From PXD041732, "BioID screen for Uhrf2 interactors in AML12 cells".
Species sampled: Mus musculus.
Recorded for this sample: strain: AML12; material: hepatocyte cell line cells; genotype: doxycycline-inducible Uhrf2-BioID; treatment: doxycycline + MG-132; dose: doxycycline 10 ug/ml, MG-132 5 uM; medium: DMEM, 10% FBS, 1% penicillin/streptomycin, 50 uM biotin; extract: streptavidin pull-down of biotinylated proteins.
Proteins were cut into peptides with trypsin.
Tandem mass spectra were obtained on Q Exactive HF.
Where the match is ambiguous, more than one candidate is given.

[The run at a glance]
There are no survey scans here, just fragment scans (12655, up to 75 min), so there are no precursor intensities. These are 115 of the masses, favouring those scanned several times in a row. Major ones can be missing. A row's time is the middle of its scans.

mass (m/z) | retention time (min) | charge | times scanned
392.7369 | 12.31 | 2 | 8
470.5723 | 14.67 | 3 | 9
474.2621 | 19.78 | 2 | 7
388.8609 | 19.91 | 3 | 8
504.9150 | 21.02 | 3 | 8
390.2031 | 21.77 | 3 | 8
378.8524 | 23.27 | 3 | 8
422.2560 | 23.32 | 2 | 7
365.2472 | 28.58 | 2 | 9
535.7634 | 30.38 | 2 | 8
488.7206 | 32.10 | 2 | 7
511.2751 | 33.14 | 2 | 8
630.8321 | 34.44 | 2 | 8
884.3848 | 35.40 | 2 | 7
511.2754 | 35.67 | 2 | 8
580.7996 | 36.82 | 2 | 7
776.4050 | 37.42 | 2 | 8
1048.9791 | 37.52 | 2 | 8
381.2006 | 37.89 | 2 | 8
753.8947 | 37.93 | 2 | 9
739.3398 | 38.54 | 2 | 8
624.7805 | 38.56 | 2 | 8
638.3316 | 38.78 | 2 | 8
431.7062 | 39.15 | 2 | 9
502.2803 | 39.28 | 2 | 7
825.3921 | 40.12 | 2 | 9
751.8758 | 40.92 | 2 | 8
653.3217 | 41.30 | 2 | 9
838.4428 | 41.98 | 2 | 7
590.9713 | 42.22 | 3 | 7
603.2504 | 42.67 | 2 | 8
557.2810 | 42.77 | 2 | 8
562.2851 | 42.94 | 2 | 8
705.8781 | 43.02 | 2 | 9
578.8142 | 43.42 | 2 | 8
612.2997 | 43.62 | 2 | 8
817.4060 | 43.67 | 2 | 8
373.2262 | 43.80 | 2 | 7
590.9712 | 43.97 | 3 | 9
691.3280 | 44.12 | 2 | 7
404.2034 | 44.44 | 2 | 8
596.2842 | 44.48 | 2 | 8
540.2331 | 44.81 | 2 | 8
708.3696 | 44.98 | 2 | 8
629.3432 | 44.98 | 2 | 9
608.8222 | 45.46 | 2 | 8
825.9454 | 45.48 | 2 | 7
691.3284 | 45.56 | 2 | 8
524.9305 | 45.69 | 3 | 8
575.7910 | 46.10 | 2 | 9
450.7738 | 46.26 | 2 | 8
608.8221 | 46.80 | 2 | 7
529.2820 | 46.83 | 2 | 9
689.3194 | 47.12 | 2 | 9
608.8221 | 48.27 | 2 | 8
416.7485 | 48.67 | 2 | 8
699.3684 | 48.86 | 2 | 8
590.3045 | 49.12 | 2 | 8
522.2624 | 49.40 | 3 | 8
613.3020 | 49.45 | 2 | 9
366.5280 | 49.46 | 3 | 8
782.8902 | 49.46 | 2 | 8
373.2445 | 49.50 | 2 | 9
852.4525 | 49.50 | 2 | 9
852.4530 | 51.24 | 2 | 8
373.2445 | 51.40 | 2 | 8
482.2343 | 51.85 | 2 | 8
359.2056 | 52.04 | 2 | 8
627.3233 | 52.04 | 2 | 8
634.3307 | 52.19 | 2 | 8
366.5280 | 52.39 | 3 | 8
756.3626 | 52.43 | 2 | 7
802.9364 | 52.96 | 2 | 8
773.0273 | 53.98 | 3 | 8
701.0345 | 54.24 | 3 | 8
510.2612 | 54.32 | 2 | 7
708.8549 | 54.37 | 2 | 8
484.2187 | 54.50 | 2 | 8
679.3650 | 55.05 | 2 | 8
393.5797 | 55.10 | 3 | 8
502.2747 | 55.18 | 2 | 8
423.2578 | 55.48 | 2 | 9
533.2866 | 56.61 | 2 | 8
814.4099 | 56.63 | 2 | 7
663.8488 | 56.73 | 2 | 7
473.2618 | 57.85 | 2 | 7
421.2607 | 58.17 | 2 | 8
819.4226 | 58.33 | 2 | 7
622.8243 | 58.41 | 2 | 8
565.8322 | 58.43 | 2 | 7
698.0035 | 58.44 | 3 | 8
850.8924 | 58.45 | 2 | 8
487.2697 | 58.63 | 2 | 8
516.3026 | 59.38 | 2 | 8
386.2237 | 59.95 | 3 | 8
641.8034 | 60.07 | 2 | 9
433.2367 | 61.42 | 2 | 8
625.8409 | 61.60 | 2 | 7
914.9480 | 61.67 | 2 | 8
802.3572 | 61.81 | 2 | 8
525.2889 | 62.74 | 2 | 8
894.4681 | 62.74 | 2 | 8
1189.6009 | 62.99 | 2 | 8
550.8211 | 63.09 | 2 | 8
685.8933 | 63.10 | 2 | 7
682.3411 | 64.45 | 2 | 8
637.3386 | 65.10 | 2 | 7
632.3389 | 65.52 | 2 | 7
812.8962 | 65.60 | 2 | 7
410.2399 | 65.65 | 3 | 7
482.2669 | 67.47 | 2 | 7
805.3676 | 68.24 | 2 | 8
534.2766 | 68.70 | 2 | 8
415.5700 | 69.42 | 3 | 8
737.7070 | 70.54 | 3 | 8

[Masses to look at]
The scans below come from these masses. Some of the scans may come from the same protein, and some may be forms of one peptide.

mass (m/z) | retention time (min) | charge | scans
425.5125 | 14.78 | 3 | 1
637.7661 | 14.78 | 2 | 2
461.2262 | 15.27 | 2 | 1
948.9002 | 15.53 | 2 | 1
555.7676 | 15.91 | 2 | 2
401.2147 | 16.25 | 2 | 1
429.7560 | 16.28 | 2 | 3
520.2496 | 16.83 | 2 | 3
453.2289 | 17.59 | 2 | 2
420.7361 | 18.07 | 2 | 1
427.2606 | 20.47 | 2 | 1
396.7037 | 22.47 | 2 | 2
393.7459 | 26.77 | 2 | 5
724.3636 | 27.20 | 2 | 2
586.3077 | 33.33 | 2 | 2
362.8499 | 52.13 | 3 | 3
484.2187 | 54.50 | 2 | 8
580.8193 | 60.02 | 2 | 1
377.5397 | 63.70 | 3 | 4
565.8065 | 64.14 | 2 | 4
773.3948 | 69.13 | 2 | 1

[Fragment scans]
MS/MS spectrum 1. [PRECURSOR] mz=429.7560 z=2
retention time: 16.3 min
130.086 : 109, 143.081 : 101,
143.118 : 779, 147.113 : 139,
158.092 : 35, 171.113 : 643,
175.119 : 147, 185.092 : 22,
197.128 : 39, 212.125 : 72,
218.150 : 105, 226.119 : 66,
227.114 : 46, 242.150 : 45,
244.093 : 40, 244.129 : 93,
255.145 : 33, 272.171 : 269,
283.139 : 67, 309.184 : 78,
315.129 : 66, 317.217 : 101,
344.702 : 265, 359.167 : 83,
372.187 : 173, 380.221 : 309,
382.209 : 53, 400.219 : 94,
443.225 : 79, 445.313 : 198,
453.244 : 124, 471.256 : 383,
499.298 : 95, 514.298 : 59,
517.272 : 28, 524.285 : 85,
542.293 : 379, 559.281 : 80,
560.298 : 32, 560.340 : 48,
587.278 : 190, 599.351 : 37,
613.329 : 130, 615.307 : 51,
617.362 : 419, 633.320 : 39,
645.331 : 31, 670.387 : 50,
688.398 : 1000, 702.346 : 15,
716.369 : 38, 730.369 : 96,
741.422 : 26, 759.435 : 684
Peaks accounted for: 147.113 [y1], 218.150 [y2], 317.217 [y3], 445.313 [y4], 560.340 [y5], 617.362 [y6], 309.184 [y6(2+)], 688.398 [y7], 344.702 [y7(2+)], 759.435 [y8], 380.221 [y8(2+)], 171.113 [b2], 242.150 [b3], 542.293 [b6], 130.086 [y1-NH3], 599.351 [y6-H2O], 670.387 [y7-H2O], 741.422 [y8-H2O], 524.285 [b6-H2O], 143.118 [a2], 514.298 [a6], 143.081 [internal AA], 244.093 [internal AGD], 244.129 [internal DK], 315.129 [internal AAGD], 372.187 [internal AGDK], 400.219 [internal GDKV]
Peptide call: VAAGDKVAK
Probability: 99%
Close rivals: nothing close
Source protein: Pyruvate carboxylase, mitochondrial (Pc, Q05920)

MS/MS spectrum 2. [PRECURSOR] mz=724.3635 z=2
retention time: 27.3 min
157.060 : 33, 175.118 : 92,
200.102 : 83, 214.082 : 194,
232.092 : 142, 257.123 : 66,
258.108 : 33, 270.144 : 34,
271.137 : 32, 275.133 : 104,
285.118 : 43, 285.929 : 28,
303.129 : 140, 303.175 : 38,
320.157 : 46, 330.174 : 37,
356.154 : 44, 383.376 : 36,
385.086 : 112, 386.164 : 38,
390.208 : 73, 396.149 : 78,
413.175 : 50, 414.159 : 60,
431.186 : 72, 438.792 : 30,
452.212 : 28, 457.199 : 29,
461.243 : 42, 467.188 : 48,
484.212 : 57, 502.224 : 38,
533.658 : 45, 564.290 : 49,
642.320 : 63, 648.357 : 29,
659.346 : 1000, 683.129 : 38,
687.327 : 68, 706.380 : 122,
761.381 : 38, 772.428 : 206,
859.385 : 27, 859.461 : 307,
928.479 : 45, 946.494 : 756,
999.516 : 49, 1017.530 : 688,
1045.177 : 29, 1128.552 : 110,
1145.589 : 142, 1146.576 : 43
Peaks accounted for: 175.118 [y1], 303.175 [y2], 390.208 [y3], 461.243 [y4], 659.346 [y6], 772.428 [y7], 859.461 [y8], 946.494 [y9], 1017.530 [y10], 1145.589 [y11], 232.092 [b3], 303.129 [b4], 431.186 [b5], 502.224 [b6], 642.320 [y6-NH3], 928.479 [y9-H2O], 999.516 [y10-H2O], 1128.552 [y11-NH3], 564.290 [y11-H2O(2+)], 157.060 [b2-H2O], 214.082 [b3-H2O], 285.118 [b4-H2O], 413.175 [b5-H2O], 414.159 [b5-NH3], 484.212 [b6-H2O], 275.133 [a4], 200.102 [internal AQ], 257.123 [internal GAQ], 270.144 [internal PTA], 271.137 [internal AQA]
Peptide call: SSGAQASSLPTASQR
Probability: 99%
Close rivals: nothing close
Source protein: Protein phosphatase 1D (Ppm1d, Q9QZ67)

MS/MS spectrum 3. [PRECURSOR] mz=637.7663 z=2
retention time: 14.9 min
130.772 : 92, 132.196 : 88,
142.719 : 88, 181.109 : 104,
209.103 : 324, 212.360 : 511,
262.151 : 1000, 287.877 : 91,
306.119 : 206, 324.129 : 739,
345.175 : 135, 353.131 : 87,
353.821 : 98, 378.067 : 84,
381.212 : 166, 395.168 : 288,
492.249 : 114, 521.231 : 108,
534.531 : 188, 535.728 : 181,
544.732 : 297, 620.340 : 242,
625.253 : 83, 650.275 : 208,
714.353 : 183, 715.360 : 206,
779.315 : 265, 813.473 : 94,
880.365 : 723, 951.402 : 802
Peaks accounted for: 262.151 [y2], 521.231 [y5], 650.275 [y6], 779.315 [y7], 880.365 [y8], 951.402 [y9], 544.732 [y10(2+)], 324.129 [b3], 395.168 [b4], 625.253 [b6], 535.728 [y10-H2O(2+)], 306.119 [b3-H2O], 181.109 [internal AH-CO], 209.103 [internal AH]
Peptide call: DAHATEESGDSR
Probability: 99%
Close rivals: nothing close
Source protein: Cellular tumor antigen p53 (Tp53, P02340)

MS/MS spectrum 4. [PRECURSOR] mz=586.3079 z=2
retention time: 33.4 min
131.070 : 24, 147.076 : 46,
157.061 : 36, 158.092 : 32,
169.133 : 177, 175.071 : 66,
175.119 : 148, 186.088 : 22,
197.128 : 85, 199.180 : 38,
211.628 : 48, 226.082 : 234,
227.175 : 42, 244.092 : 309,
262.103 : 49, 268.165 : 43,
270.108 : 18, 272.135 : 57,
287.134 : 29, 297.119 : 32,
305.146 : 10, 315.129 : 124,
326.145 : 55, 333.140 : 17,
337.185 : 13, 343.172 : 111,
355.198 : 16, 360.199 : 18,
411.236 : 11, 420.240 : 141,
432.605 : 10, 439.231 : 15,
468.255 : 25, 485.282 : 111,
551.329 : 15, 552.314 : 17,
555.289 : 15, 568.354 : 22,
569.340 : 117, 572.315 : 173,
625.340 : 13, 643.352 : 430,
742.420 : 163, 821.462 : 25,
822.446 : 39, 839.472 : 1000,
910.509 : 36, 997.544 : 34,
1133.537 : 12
Peaks accounted for: 175.119 [y1], 485.282 [y4], 572.315 [y5], 643.352 [y6], 742.420 [y7], 839.472 [y8], 420.240 [y8(2+)], 910.509 [y9], 997.544 [y10], 175.071 [b2], 262.103 [b3], 333.140 [b4], 158.092 [y1-NH3], 468.255 [y4-NH3], 555.289 [y5-NH3], 625.340 [y6-H2O], 821.462 [y8-H2O], 822.446 [y8-NH3], 411.236 [y8-H2O(2+)], 157.061 [b2-H2O], 244.092 [b3-H2O], 315.129 [b4-H2O], 147.076 [a2], 305.146 [a4], 169.133 [internal PV-CO], 197.128 [internal PV], 268.165 [internal APV], 355.198 [internal SAPV]
Peptide call: SSSAPVASPNVR
Probability: 99%
Close rivals: nothing close
Source protein: Pyruvate carboxylase, mitochondrial (Pc, Q05920)

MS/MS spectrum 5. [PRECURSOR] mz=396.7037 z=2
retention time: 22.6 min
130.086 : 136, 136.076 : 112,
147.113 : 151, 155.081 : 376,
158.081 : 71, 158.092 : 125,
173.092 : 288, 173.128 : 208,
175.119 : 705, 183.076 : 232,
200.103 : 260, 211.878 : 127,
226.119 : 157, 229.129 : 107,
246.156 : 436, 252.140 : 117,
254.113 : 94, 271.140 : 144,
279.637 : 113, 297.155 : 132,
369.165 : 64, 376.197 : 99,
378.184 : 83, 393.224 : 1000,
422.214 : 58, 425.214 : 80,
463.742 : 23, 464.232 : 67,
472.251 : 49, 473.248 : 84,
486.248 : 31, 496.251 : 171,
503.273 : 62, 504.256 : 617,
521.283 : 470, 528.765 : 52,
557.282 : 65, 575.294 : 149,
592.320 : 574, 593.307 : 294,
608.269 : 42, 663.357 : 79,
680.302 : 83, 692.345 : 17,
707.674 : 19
Peaks accounted for: 175.119 [y1], 246.156 [y2], 393.224 [y3], 521.283 [y4], 592.320 [y5], 663.357 [y6], 158.092 [y1-NH3], 229.129 [y2-NH3], 376.197 [y3-NH3], 503.273 [y4-H2O], 504.256 [y4-NH3], 575.294 [y5-NH3], 183.076 [b2-H2O], 254.113 [b3-H2O], 173.092 [a2], 200.103 [internal AQ], 271.140 [internal AAQ]
Peptide call: EAAQFAR
Probability: 99%
Close rivals: nothing close
Source protein: Protein phosphatase 1D (Ppm1d, Q9QZ67)

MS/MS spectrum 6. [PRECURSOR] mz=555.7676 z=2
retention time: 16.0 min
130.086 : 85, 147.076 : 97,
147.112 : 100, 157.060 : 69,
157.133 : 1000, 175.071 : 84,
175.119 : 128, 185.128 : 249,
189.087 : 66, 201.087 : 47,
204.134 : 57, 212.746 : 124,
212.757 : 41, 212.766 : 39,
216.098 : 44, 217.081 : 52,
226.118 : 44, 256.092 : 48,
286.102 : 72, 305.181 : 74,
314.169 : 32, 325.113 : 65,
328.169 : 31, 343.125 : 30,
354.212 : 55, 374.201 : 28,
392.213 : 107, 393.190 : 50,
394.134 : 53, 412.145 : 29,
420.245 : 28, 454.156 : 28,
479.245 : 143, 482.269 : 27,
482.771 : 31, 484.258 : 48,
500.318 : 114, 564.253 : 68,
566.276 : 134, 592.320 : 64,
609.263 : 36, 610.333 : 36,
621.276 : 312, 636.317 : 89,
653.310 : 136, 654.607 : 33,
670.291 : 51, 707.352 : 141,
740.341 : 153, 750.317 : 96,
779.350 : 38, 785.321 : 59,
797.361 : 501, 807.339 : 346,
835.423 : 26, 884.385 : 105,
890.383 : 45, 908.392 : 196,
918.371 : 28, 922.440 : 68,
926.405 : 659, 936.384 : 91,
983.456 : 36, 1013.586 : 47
Peaks accounted for: 147.112 [y1], 204.134 [y2], 305.181 [y3], 392.213 [y4], 479.245 [y5], 566.276 [y6], 653.310 [y7], 740.341 [y8], 797.361 [y9], 926.405 [y10], 185.128 [b2], 314.169 [b3], 130.086 [y1-NH3], 374.201 [y4-H2O], 779.350 [y9-H2O], 908.392 [y10-H2O], 157.133 [a2], 189.087 [internal ST]
Peptide call: AIEGSSSSSTGK
Probability: 99%
Close rivals: nothing close
Source protein: Ribosomal biogenesis protein LAS1L (Las1l, A2BE28)
Further peaks fit a co-eluting peptide: SSEGEGGNSMR (2+, m/z 555.73): 175.071 [b2], 175.119 [y1], 393.190 [y3], 564.253 [y5], 621.276 [y6], 750.317 [y7], 807.339 [y8], 936.384 [y9]

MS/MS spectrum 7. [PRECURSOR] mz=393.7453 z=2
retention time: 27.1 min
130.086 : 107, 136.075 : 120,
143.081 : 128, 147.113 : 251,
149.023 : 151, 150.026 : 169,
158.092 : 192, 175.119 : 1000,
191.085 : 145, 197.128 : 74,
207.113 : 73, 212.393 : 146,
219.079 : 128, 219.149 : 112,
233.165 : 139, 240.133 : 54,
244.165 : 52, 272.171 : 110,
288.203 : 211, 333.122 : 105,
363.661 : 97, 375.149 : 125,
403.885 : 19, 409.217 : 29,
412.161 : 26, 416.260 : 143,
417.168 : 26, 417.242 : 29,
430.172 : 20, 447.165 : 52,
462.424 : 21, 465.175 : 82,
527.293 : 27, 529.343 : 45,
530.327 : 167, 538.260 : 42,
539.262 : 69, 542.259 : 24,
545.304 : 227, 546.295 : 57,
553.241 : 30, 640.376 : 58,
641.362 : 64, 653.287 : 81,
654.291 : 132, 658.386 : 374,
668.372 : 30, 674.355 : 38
Peaks accounted for: 175.119 [y1], 288.203 [y2], 416.260 [y4], 545.304 [y5], 658.386 [y6], 158.092 [y1-NH3], 527.293 [y5-H2O], 640.376 [y6-H2O], 641.362 [y6-NH3]
Peptide call: KLEAGIR
Probability: 90%
Close rivals: nothing close
Source protein: ATP-dependent RNA helicase A (Dhx9, O70133)

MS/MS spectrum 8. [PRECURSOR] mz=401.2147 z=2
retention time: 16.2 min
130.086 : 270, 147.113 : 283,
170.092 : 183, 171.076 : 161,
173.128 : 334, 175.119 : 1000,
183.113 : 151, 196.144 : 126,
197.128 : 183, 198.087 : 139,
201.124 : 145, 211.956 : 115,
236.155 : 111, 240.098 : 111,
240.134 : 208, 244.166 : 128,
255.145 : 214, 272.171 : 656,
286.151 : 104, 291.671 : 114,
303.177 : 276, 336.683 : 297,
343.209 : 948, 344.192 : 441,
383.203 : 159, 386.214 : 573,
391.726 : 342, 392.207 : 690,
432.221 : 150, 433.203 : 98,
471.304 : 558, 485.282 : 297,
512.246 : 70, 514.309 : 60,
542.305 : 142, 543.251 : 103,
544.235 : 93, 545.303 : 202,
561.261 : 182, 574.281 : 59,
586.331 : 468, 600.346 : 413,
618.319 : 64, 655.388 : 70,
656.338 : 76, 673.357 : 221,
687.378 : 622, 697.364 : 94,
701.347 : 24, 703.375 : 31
Peaks accounted for: 175.119 [y1], 272.171 [y2], 386.214 [y3], 485.282 [y4], 586.331 [y5], 673.357 [y6], 255.145 [y2-NH3], 656.338 [y6-NH3], 198.087 [b2-H2O], 512.246 [b5-H2O], 392.207 [parent-H2O(2+)]
Peptide call: QSTVNPR
Probability: 99%
Close rivals: nothing close
Source protein: Elongator complex protein 2 (Elp2, Q91WG4)

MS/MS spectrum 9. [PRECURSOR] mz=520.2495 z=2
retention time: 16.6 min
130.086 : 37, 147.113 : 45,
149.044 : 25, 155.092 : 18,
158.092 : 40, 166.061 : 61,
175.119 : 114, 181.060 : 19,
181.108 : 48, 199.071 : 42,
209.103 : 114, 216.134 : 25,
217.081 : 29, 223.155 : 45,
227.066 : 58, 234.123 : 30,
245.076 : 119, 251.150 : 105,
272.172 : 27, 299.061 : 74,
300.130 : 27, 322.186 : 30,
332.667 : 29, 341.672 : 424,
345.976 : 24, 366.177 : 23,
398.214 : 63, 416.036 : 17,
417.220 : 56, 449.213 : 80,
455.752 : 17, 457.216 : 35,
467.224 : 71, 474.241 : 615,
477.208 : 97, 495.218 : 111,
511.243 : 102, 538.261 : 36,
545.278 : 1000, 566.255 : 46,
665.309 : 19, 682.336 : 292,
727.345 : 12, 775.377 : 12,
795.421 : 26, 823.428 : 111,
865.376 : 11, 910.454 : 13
Peaks accounted for: 175.119 [y1], 417.220 [y5], 474.241 [y6], 545.278 [y7], 682.336 [y8], 341.672 [y8(2+)], 795.421 [y9], 398.214 [y9(2+)], 910.454 [y10], 245.076 [b2], 495.218 [b4], 566.255 [b5], 865.376 [b10], 158.092 [y1-NH3], 457.216 [y6-NH3], 665.309 [y8-NH3], 227.066 [b2-H2O], 477.208 [b4-H2O], 217.081 [a2], 467.224 [a4], 538.261 [a5], 511.243 [parent-H2O(2+)], 181.108 [internal HA-CO], 209.103 [internal HA], 223.155 [internal IH-CO], 251.150 [internal IH], 322.186 [internal IHA], 366.177 [internal DIH]
Peptide call: EDIHAGGGGAR
Probability: 99%
Close rivals: nothing close
Source protein: Heterogeneous nuclear ribonucleoprotein A0 (Hnrnpa0, Q9CX86)

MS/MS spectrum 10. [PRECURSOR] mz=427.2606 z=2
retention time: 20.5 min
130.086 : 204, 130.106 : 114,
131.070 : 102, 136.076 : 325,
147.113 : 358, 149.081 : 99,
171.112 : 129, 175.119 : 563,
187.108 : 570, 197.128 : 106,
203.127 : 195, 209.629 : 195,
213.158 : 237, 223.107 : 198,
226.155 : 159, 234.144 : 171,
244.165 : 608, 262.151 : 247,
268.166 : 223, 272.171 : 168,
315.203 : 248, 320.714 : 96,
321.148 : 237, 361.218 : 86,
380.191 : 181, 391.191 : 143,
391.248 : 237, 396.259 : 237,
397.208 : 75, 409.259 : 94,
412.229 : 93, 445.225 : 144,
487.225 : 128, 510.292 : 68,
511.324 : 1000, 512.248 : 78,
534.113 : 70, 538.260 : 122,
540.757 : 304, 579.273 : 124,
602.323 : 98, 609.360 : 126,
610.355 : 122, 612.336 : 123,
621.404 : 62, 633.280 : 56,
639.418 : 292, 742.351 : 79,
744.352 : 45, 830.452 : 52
Peaks accounted for: 147.113 [y1], 244.165 [y2], 315.203 [y3], 511.324 [y5], 639.418 [y6], 610.355 [b6], 130.086 [y1-NH3], 226.155 [y2-H2O], 396.259 [y4-H2O], 187.108 [a2], 268.166 [internal PVA]
Peptide call: DVKPVAPK
Probability: 99%
Close rivals: nothing close
Source protein: Cyclin-dependent kinase 12 (Cdk12, Q14AX6)

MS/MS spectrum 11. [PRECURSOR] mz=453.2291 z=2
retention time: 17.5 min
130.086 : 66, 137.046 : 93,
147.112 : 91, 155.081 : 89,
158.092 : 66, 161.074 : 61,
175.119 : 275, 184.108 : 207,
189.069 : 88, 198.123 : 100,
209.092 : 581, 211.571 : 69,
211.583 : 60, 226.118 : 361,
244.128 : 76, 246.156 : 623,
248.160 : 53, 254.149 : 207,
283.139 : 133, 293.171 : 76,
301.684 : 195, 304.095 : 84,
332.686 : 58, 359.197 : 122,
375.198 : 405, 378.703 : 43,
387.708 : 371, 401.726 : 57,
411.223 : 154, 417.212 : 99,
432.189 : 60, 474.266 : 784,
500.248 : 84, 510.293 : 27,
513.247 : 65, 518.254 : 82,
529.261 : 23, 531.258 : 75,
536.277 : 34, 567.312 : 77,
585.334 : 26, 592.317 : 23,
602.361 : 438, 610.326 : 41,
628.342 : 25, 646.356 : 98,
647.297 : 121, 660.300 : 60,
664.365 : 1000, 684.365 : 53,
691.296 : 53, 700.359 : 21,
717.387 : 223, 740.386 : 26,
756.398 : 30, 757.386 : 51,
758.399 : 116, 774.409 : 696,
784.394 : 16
Peaks accounted for: 175.119 [y1], 246.156 [y2], 375.198 [y3], 474.266 [y4], 602.361 [y5], 301.684 [y5(2+)], 717.387 [y6], 359.197 [y6(2+)], 774.409 [y7], 387.708 [y7(2+)], 189.069 [b2], 304.095 [b3], 432.189 [b4], 531.258 [b5], 660.300 [b6], 158.092 [y1-NH3], 585.334 [y5-NH3], 293.171 [y5-NH3(2+)], 700.359 [y6-NH3], 756.398 [y7-H2O], 757.386 [y7-NH3], 378.703 [y7-H2O(2+)], 513.247 [b5-H2O], 161.074 [a2], 244.128 [internal DK]
Peptide call: MGDKVEAR
Probability: 99%
Close rivals: nothing close
Source protein: Pyruvate carboxylase, mitochondrial (Pc, Q05920)
Further peaks fit a co-eluting peptide: NKPGVYTK (2+, m/z 453.76): 147.112 [y1], 248.160 [y2], 411.223 [y3], 510.293 [y4], 567.312 [y5], 664.365 [y6]

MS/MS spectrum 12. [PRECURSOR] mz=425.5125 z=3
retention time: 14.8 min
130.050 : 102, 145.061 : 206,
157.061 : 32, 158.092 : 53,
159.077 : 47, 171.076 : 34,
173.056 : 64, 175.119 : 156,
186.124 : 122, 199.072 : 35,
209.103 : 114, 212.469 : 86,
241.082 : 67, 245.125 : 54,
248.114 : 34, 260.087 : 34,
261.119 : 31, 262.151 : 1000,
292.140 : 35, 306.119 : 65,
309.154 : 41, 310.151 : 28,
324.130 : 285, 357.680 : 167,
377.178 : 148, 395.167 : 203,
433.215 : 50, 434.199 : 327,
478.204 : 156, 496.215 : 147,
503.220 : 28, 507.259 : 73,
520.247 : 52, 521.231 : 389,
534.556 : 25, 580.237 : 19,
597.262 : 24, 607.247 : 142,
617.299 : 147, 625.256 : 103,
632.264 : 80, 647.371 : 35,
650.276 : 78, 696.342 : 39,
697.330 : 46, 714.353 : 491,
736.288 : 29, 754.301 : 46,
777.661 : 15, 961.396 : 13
The same neutral mass as scan 3, at another charge and at about the same time. The peaks in common include scan 3's b3, b4, b6, y2, y5 and y6.
Peaks accounted for: 175.119 [y1], 262.151 [y2], 377.178 [y3], 434.199 [y4], 521.231 [y5], 261.119 [y5(2+)], 650.276 [y6], 324.130 [b3], 395.167 [b4], 496.215 [b5], 625.256 [b6], 754.301 [b7], 158.092 [y1-NH3], 245.125 [y2-NH3], 503.220 [y5-H2O], 632.264 [y6-H2O], 306.119 [b3-H2O], 478.204 [b5-H2O], 607.247 [b6-H2O], 736.288 [b7-H2O], 159.077 [a2], 597.262 [a6], 145.061 [internal SG], 173.056 [internal GD], 209.103 [internal AH], 260.087 [internal SGD], 292.140 [internal HAT-H2O], 310.151 [internal HAT]
Peptide call: DAHATEESGDSR
Probability: 99%
Close rivals: nothing close
Source protein: Cellular tumor antigen p53 (Tp53, P02340)

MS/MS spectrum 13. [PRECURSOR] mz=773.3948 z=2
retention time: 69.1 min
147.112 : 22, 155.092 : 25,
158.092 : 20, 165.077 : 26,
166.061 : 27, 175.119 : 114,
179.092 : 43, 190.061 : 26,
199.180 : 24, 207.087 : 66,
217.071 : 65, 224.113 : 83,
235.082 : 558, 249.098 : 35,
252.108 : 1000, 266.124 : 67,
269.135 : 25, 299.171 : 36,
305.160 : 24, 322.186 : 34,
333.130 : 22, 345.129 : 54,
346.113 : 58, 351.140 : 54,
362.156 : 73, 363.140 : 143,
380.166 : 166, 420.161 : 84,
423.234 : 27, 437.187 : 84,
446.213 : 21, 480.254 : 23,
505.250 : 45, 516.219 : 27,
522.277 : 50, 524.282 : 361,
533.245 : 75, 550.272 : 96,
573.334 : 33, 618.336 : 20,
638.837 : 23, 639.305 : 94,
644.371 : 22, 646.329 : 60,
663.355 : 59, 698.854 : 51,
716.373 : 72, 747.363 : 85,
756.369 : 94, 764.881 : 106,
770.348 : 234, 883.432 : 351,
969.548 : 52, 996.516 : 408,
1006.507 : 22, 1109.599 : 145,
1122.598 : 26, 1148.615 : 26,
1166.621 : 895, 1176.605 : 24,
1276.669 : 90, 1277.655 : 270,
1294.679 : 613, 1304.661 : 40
Peaks accounted for: 175.119 [y1], 322.186 [y2], 423.234 [y3], 524.282 [y4], 639.305 [y5], 770.348 [y6], 883.432 [y7], 996.516 [y8], 1109.599 [y9], 1166.621 [y10], 1294.679 [y11], 716.373 [y12(2+)], 252.108 [b2], 380.166 [b3], 437.187 [b4], 550.272 [b5], 663.355 [b6], 158.092 [y1-NH3], 305.160 [y2-NH3], 1148.615 [y10-H2O], 1276.669 [y11-H2O], 1277.655 [y11-NH3], 638.837 [y11-H2O(2+)], 235.082 [b2-NH3], 362.156 [b3-H2O], 363.140 [b3-NH3], 420.161 [b4-NH3], 533.245 [b5-NH3], 646.329 [b6-NH3], 224.113 [a2], 522.277 [a5], 764.881 [parent-NH3(2+)], 266.124 [internal HQ], 299.171 [internal QGL]
Peptide call: NHQGLLLMDTTFR
Probability: 99%
Close rivals: nothing close
Source protein: Pyruvate carboxylase, mitochondrial (Pc, Q05920)

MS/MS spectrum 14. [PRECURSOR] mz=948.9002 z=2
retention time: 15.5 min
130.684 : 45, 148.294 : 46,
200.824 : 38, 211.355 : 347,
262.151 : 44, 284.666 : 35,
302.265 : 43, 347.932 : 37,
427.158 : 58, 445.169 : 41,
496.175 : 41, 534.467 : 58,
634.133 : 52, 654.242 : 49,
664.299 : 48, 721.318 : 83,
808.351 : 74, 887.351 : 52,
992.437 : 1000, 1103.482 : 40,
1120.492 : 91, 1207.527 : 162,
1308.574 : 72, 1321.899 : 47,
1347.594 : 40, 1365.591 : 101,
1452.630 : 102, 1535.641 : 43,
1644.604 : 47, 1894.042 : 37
Peaks accounted for: 262.151 [y2], 664.299 [y7], 721.318 [y8], 808.351 [y9], 992.437 [y11], 1120.492 [y12], 1207.527 [y13], 1308.574 [y14], 1365.591 [y15], 1452.630 [y16], 445.169 [b6], 1347.594 [y15-H2O], 427.158 [b6-H2O], 887.351 [b11-H2O]
Peptide call: DGSGGASGTSQPSSGGGSSNSR
Probability: 90%
Close rivals: nothing close
Source protein: Cyclin-dependent kinase 12 (Cdk12, Q14AX6)

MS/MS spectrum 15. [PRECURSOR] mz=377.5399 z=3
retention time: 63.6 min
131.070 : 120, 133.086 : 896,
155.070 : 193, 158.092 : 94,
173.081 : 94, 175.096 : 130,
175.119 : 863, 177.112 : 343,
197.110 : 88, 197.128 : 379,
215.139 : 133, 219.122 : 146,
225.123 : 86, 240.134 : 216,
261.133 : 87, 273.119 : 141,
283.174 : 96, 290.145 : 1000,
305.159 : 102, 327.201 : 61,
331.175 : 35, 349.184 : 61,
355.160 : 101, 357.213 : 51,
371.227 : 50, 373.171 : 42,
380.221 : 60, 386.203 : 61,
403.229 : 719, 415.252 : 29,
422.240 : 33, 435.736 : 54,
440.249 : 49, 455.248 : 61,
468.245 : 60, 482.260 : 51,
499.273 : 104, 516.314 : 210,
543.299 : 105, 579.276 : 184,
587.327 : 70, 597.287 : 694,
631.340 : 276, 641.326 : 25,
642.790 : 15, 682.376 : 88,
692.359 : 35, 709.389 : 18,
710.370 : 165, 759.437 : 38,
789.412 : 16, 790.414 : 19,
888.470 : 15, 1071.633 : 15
Peaks accounted for: 175.119 [y1], 290.145 [y2], 403.229 [y3], 516.314 [y4], 631.340 [y5], 759.437 [y6], 380.221 [y6(2+)], 888.470 [y7], 158.092 [y1-NH3], 273.119 [y2-NH3], 386.203 [y3-NH3], 435.736 [y7-H2O(2+)], 225.123 [b2-H2O], 482.260 [b4-H2O], 597.287 [b5-H2O], 710.370 [b6-H2O], 215.139 [a2], 355.160 [internal EKD-H2O], 357.213 [internal KDL], 371.227 [internal LEK], 373.171 [internal EKD]
Peptide call: ELEKDLIDR
Probability: 99%
Close rivals: nothing close
Source protein: Pyruvate carboxylase, mitochondrial (Pc, Q05920)

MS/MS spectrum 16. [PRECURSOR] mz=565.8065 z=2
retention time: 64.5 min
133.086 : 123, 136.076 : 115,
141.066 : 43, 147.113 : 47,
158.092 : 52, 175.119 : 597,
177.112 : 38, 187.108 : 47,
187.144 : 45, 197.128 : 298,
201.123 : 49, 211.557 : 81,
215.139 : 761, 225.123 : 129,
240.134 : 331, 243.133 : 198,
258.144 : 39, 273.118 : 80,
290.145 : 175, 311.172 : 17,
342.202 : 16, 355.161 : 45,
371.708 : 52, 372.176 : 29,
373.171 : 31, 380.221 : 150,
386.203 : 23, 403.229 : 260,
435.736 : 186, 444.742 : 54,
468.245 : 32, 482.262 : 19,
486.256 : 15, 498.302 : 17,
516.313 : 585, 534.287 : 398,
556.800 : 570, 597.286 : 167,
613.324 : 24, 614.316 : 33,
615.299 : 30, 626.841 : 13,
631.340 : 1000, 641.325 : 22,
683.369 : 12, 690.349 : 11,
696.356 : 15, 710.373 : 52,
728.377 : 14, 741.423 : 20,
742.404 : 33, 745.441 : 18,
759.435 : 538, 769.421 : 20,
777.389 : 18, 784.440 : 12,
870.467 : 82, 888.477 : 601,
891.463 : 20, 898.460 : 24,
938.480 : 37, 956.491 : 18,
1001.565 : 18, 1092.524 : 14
Same neutral mass as scan 15, in a different charge state. The peaks in common include that scan's y1, y2, y3, y4, y5, y6, y6(2+) and y7.
Peaks accounted for: 175.119 [y1], 290.145 [y2], 403.229 [y3], 516.313 [y4], 631.340 [y5], 759.435 [y6], 380.221 [y6(2+)], 888.477 [y7], 444.742 [y7(2+)], 1001.565 [y8], 243.133 [b2], 372.176 [b3], 615.299 [b5], 728.377 [b6], 956.491 [b8], 158.092 [y1-NH3], 273.118 [y2-NH3], 386.203 [y3-NH3], 498.302 [y4-H2O], 613.324 [y5-H2O], 614.316 [y5-NH3], 741.423 [y6-H2O], 742.404 [y6-NH3], 371.708 [y6-NH3(2+)], 870.467 [y7-H2O], 435.736 [y7-H2O(2+)], 225.123 [b2-H2O], 482.262 [b4-H2O], 597.286 [b5-H2O], 710.373 [b6-H2O], 938.480 [b8-H2O], 215.139 [a2], 556.800 [parent-H2O(2+)], 240.134 [internal EK-H2O], 258.144 [internal EK], 342.202 [internal DLI], 355.161 [internal EKD-H2O], 373.171 [internal EKD], 486.256 [internal LEKD]
Peptide call: ELEKDLIDR
Probability: 99%
Close rivals: nothing close
Source protein: Pyruvate carboxylase, mitochondrial (Pc, Q05920)

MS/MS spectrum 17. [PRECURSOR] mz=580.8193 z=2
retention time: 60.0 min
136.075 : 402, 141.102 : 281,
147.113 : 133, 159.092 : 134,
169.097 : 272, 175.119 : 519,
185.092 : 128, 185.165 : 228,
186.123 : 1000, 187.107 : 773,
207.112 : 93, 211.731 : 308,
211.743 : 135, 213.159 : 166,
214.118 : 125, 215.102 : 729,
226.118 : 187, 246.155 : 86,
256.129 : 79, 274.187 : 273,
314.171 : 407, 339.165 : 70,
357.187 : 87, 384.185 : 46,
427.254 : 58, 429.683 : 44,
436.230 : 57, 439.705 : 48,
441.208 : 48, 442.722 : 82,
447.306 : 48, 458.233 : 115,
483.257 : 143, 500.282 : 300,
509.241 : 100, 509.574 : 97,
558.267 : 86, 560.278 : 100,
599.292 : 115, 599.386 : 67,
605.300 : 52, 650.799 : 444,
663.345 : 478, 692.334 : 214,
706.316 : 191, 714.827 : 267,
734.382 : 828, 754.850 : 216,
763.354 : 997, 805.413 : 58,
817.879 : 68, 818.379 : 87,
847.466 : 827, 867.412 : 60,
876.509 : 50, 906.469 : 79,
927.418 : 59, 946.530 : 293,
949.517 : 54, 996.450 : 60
Peaks accounted for: 175.119 [y1], 274.187 [y2], 500.282 [y4], 663.345 [y5], 734.382 [y6], 847.466 [y7], 946.530 [y8], 215.102 [b2], 314.171 [b3], 427.254 [b4], 483.257 [y4-NH3], 187.107 [a2], 185.165 [internal VL-CO], 213.159 [internal VL], 136.075 [Y immonium]
Peptide call: DVVLAYPEVR
Probability: 99%
Close rivals: nothing close
Source protein: ATP-dependent RNA helicase A (Dhx9, O70133)

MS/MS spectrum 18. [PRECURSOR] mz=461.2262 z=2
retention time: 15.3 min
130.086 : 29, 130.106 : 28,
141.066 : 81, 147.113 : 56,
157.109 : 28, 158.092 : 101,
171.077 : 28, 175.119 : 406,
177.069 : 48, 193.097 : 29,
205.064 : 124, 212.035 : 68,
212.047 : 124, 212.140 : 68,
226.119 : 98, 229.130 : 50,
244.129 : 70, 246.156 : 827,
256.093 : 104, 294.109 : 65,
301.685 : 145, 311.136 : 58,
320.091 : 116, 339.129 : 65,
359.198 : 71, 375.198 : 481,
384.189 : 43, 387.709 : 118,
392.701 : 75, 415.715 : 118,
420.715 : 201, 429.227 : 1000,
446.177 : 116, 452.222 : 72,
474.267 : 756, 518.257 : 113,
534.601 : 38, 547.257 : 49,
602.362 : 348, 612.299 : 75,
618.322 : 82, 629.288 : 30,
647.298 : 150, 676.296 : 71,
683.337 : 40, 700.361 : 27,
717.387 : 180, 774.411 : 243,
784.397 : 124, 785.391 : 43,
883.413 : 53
Compared with scan 11, this peptide measures about 15.99 Da heavier. Recurring here: scan 11's y3, y4, y5, y5(2+), y6, y6(2+), y7 and y7(2+). Moved by the same mass: scan 11's b2 to 205.064, b3 to 320.091, b5 to 547.257, b6 to 676.296.
Peaks accounted for: 175.119 [y1], 246.156 [y2], 375.198 [y3], 474.267 [y4], 602.362 [y5], 301.685 [y5(2+)], 717.387 [y6], 359.198 [y6(2+)], 774.411 [y7], 387.709 [y7(2+)], 205.064 [b2], 320.091 [b3], 547.257 [b5], 676.296 [b6], 157.109 [y1-H2O], 158.092 [y1-NH3], 229.130 [y2-NH3], 700.361 [y6-NH3], 141.066 [b2-CH4SO], 256.093 [b3-CH4SO], 384.189 [b4-CH4SO], 612.299 [b6-CH4SO], 683.337 [b7-CH4SO], 177.069 [a2], 429.227 [parent-CH4SO(2+)], 452.222 [parent-H2O(2+)], 244.129 [internal DK]
Peptide call: M[Oxidation]GDKVEAR
Probability: 99%
Close rivals: nothing close
Source protein: Pyruvate carboxylase, mitochondrial (Pc, Q05920)

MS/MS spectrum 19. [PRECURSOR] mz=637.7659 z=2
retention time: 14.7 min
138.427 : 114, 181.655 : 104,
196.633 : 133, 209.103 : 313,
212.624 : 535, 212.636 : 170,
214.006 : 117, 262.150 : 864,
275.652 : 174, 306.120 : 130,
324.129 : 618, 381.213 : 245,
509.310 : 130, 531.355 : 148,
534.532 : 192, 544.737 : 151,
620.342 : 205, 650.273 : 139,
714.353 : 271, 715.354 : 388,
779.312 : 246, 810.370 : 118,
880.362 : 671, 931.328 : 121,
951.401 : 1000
Same precursor as scan 3 and at about the same time. The peaks in common include that scan's b3, y2, y6, y7, y8, y9 and y10(2+).
Peaks accounted for: 262.150 [y2], 650.273 [y6], 779.312 [y7], 880.362 [y8], 951.401 [y9], 544.737 [y10(2+)], 324.129 [b3], 306.120 [b3-H2O], 209.103 [internal AH]
Peptide call: DAHATEESGDSR
Probability: 99%
Close rivals: nothing close
Source protein: Cellular tumor antigen p53 (Tp53, P02340)

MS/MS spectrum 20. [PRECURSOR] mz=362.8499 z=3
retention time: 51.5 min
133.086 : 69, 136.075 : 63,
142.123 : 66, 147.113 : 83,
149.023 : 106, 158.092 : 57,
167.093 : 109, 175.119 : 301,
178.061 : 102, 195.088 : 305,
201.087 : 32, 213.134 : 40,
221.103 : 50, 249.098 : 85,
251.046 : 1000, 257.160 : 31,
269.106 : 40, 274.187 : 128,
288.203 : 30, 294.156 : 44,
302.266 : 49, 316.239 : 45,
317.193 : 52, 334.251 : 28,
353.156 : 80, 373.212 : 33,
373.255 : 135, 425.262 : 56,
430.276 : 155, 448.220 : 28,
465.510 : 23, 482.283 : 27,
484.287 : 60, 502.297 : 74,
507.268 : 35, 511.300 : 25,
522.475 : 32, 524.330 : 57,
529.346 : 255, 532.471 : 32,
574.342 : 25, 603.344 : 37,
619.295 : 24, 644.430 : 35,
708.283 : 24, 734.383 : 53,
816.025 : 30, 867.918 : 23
Peaks accounted for: 175.119 [y1], 274.187 [y2], 373.255 [y3], 502.297 [y4], 603.344 [y5], 734.383 [y6], 353.156 [b3], 158.092 [y1-NH3], 257.160 [y2-NH3], 484.287 [y4-H2O]
Peptide call: SQHMTEVVR
Probability: 99%
Close rivals: nothing close
Source protein: Cellular tumor antigen p53 (Tp53, P02340)

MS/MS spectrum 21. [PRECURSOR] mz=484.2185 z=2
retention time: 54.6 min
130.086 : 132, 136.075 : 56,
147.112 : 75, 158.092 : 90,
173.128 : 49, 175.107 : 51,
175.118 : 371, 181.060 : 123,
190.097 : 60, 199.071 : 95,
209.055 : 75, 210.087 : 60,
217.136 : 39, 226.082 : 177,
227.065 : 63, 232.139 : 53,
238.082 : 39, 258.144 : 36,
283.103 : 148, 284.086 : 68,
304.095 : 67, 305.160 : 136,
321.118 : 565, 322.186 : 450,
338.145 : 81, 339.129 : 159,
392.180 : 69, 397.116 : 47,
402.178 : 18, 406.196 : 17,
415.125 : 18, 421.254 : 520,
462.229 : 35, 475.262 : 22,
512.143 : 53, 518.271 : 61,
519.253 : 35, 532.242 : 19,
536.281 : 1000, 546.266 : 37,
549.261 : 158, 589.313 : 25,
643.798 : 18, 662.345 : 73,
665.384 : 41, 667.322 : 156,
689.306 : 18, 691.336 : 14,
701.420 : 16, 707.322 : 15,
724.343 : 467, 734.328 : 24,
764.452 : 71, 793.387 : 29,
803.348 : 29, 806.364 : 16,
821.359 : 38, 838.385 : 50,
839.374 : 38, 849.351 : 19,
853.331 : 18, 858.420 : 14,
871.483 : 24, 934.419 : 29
Peaks accounted for: 175.118 [y1], 322.186 [y2], 421.254 [y3], 536.281 [y4], 667.322 [y5], 724.343 [y6], 838.385 [y7], 158.092 [y1-NH3], 305.160 [y2-NH3], 518.271 [y4-H2O], 519.253 [y4-NH3], 707.322 [y6-NH3], 821.359 [y7-NH3], 226.082 [b2-H2O], 227.065 [b2-NH3], 283.103 [b3-H2O], 284.086 [b3-NH3], 415.125 [b4-NH3], 304.095 [internal GMD]
Peptide call: ENGMDVFR
Probability: 99%
Close rivals: nothing close
Source protein: Pyruvate carboxylase, mitochondrial (Pc, Q05920)

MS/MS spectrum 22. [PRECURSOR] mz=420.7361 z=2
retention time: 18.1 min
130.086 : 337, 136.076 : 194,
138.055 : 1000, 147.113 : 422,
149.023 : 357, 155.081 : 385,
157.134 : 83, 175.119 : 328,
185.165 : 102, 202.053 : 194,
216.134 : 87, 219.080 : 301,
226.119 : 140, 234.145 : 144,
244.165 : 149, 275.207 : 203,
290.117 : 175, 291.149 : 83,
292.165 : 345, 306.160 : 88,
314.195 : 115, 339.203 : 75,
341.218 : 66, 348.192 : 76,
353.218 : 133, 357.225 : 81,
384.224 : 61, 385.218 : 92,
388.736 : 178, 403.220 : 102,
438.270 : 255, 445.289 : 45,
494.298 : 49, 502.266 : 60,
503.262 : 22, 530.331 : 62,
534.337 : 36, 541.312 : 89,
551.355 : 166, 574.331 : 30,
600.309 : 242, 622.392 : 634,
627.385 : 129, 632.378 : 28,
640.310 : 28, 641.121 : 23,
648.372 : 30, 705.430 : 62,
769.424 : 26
Peaks accounted for: 147.113 [y1], 275.207 [y2], 438.270 [y3], 551.355 [y4], 622.392 [y5], 769.424 [y6], 385.218 [y6(2+)], 219.080 [b2], 290.117 [b3], 130.086 [y1-NH3], 705.430 [y6-CH4SO], 353.218 [y6-CH4SO(2+)], 155.081 [b2-CH4SO], 226.119 [b3-CH4SO], 339.203 [b4-CH4SO], 502.266 [b5-CH4SO], 388.736 [parent-CH4SO(2+)], 348.192 [internal AIY], 136.076 [Y immonium]
Peptide call: AM[Oxidation]AIYKK
Probability: 99%
Close rivals: nothing close
Source protein: Cellular tumor antigen p53 (Tp53, P02340)

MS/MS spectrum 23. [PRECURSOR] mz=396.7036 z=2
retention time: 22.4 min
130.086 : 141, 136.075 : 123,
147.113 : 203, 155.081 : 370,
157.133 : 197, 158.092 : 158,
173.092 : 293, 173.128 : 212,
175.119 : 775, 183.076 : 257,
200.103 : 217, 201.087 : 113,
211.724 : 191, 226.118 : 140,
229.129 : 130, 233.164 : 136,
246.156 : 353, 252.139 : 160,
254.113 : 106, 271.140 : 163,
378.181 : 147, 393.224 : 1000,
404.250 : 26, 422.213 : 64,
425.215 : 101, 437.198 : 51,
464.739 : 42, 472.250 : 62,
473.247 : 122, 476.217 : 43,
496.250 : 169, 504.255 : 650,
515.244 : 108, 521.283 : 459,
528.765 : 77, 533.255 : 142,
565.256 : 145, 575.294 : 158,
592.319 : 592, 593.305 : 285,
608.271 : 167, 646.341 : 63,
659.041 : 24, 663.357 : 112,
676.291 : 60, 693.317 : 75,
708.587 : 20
Same precursor as scan 5 and at about the same time. Recurring here: scan 5's y1, y2, y3, y4, y5 and y6.
Peaks accounted for: 175.119 [y1], 246.156 [y2], 393.224 [y3], 521.283 [y4], 592.319 [y5], 663.357 [y6], 201.087 [b2], 158.092 [y1-NH3], 229.129 [y2-NH3], 504.255 [y4-NH3], 575.294 [y5-NH3], 183.076 [b2-H2O], 254.113 [b3-H2O], 173.092 [a2], 200.103 [internal AQ], 271.140 [internal AAQ]
Peptide call: EAAQFAR
Probability: 99%
Close rivals: nothing close
Source protein: Protein phosphatase 1D (Ppm1d, Q9QZ67)

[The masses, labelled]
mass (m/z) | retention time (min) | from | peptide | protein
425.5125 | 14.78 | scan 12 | DAHATEESGDSR | Tp53
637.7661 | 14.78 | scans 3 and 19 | DAHATEESGDSR | Tp53
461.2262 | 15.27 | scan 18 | M[Oxidation]GDKVEAR | Pc
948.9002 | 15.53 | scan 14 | DGSGGASGTSQPSSGGGSSNSR | Cdk12
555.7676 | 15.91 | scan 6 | AIEGSSSSSTGK | Las1l
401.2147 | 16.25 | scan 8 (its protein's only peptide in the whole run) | QSTVNPR | Elp2 (rests on one peptide)
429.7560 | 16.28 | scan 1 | VAAGDKVAK | Pc
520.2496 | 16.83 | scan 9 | EDIHAGGGGAR | Hnrnpa0
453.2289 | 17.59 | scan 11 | MGDKVEAR | Pc
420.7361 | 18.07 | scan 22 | AM[Oxidation]AIYKK | Tp53
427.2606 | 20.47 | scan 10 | DVKPVAPK | Cdk12
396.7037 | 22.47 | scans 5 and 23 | EAAQFAR | Ppm1d
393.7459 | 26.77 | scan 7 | KLEAGIR | Dhx9
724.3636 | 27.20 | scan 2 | SSGAQASSLPTASQR | Ppm1d
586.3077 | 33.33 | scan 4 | SSSAPVASPNVR | Pc
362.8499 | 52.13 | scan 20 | SQHMTEVVR | Tp53
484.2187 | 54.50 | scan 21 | ENGMDVFR | Pc
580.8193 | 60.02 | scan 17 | DVVLAYPEVR | Dhx9
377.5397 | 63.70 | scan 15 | ELEKDLIDR | Pc
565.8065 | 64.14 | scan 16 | ELEKDLIDR | Pc
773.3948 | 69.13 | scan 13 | NHQGLLLMDTTFR | Pc

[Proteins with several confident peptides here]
- Scans 1, 4, 11, 13, 15, 16, 18 and 21: 6 peptides of Pyruvate carboxylase, mitochondrial (Pc, Q05920). These scans cover residues 19-30, 149-156, 559-571, 668-675, 989-997 and 1125-1133 of its 1178 residues.
- Scans 2, 5 and 23: 2 peptides of Protein phosphatase 1D (Ppm1d, Q9QZ67). These scans cover residues 104-110 and 551-565 of its 598 residues.
- Scans 3, 12, 19, 20 and 22: 3 peptides of Cellular tumor antigen p53 (Tp53, P02340). These scans cover residues 156-171 and 349-360 of its 390 residues.
- Scans 7 and 17: 2 peptides of ATP-dependent RNA helicase A (Dhx9, O70133). These scans cover residues 499-505 and 531-540 of its 1380 residues.
- Scans 10 and 14: 2 peptides of Cyclin-dependent kinase 12 (Cdk12, Q14AX6). These scans cover residues 12-33 and 499-506 of its 1484 residues.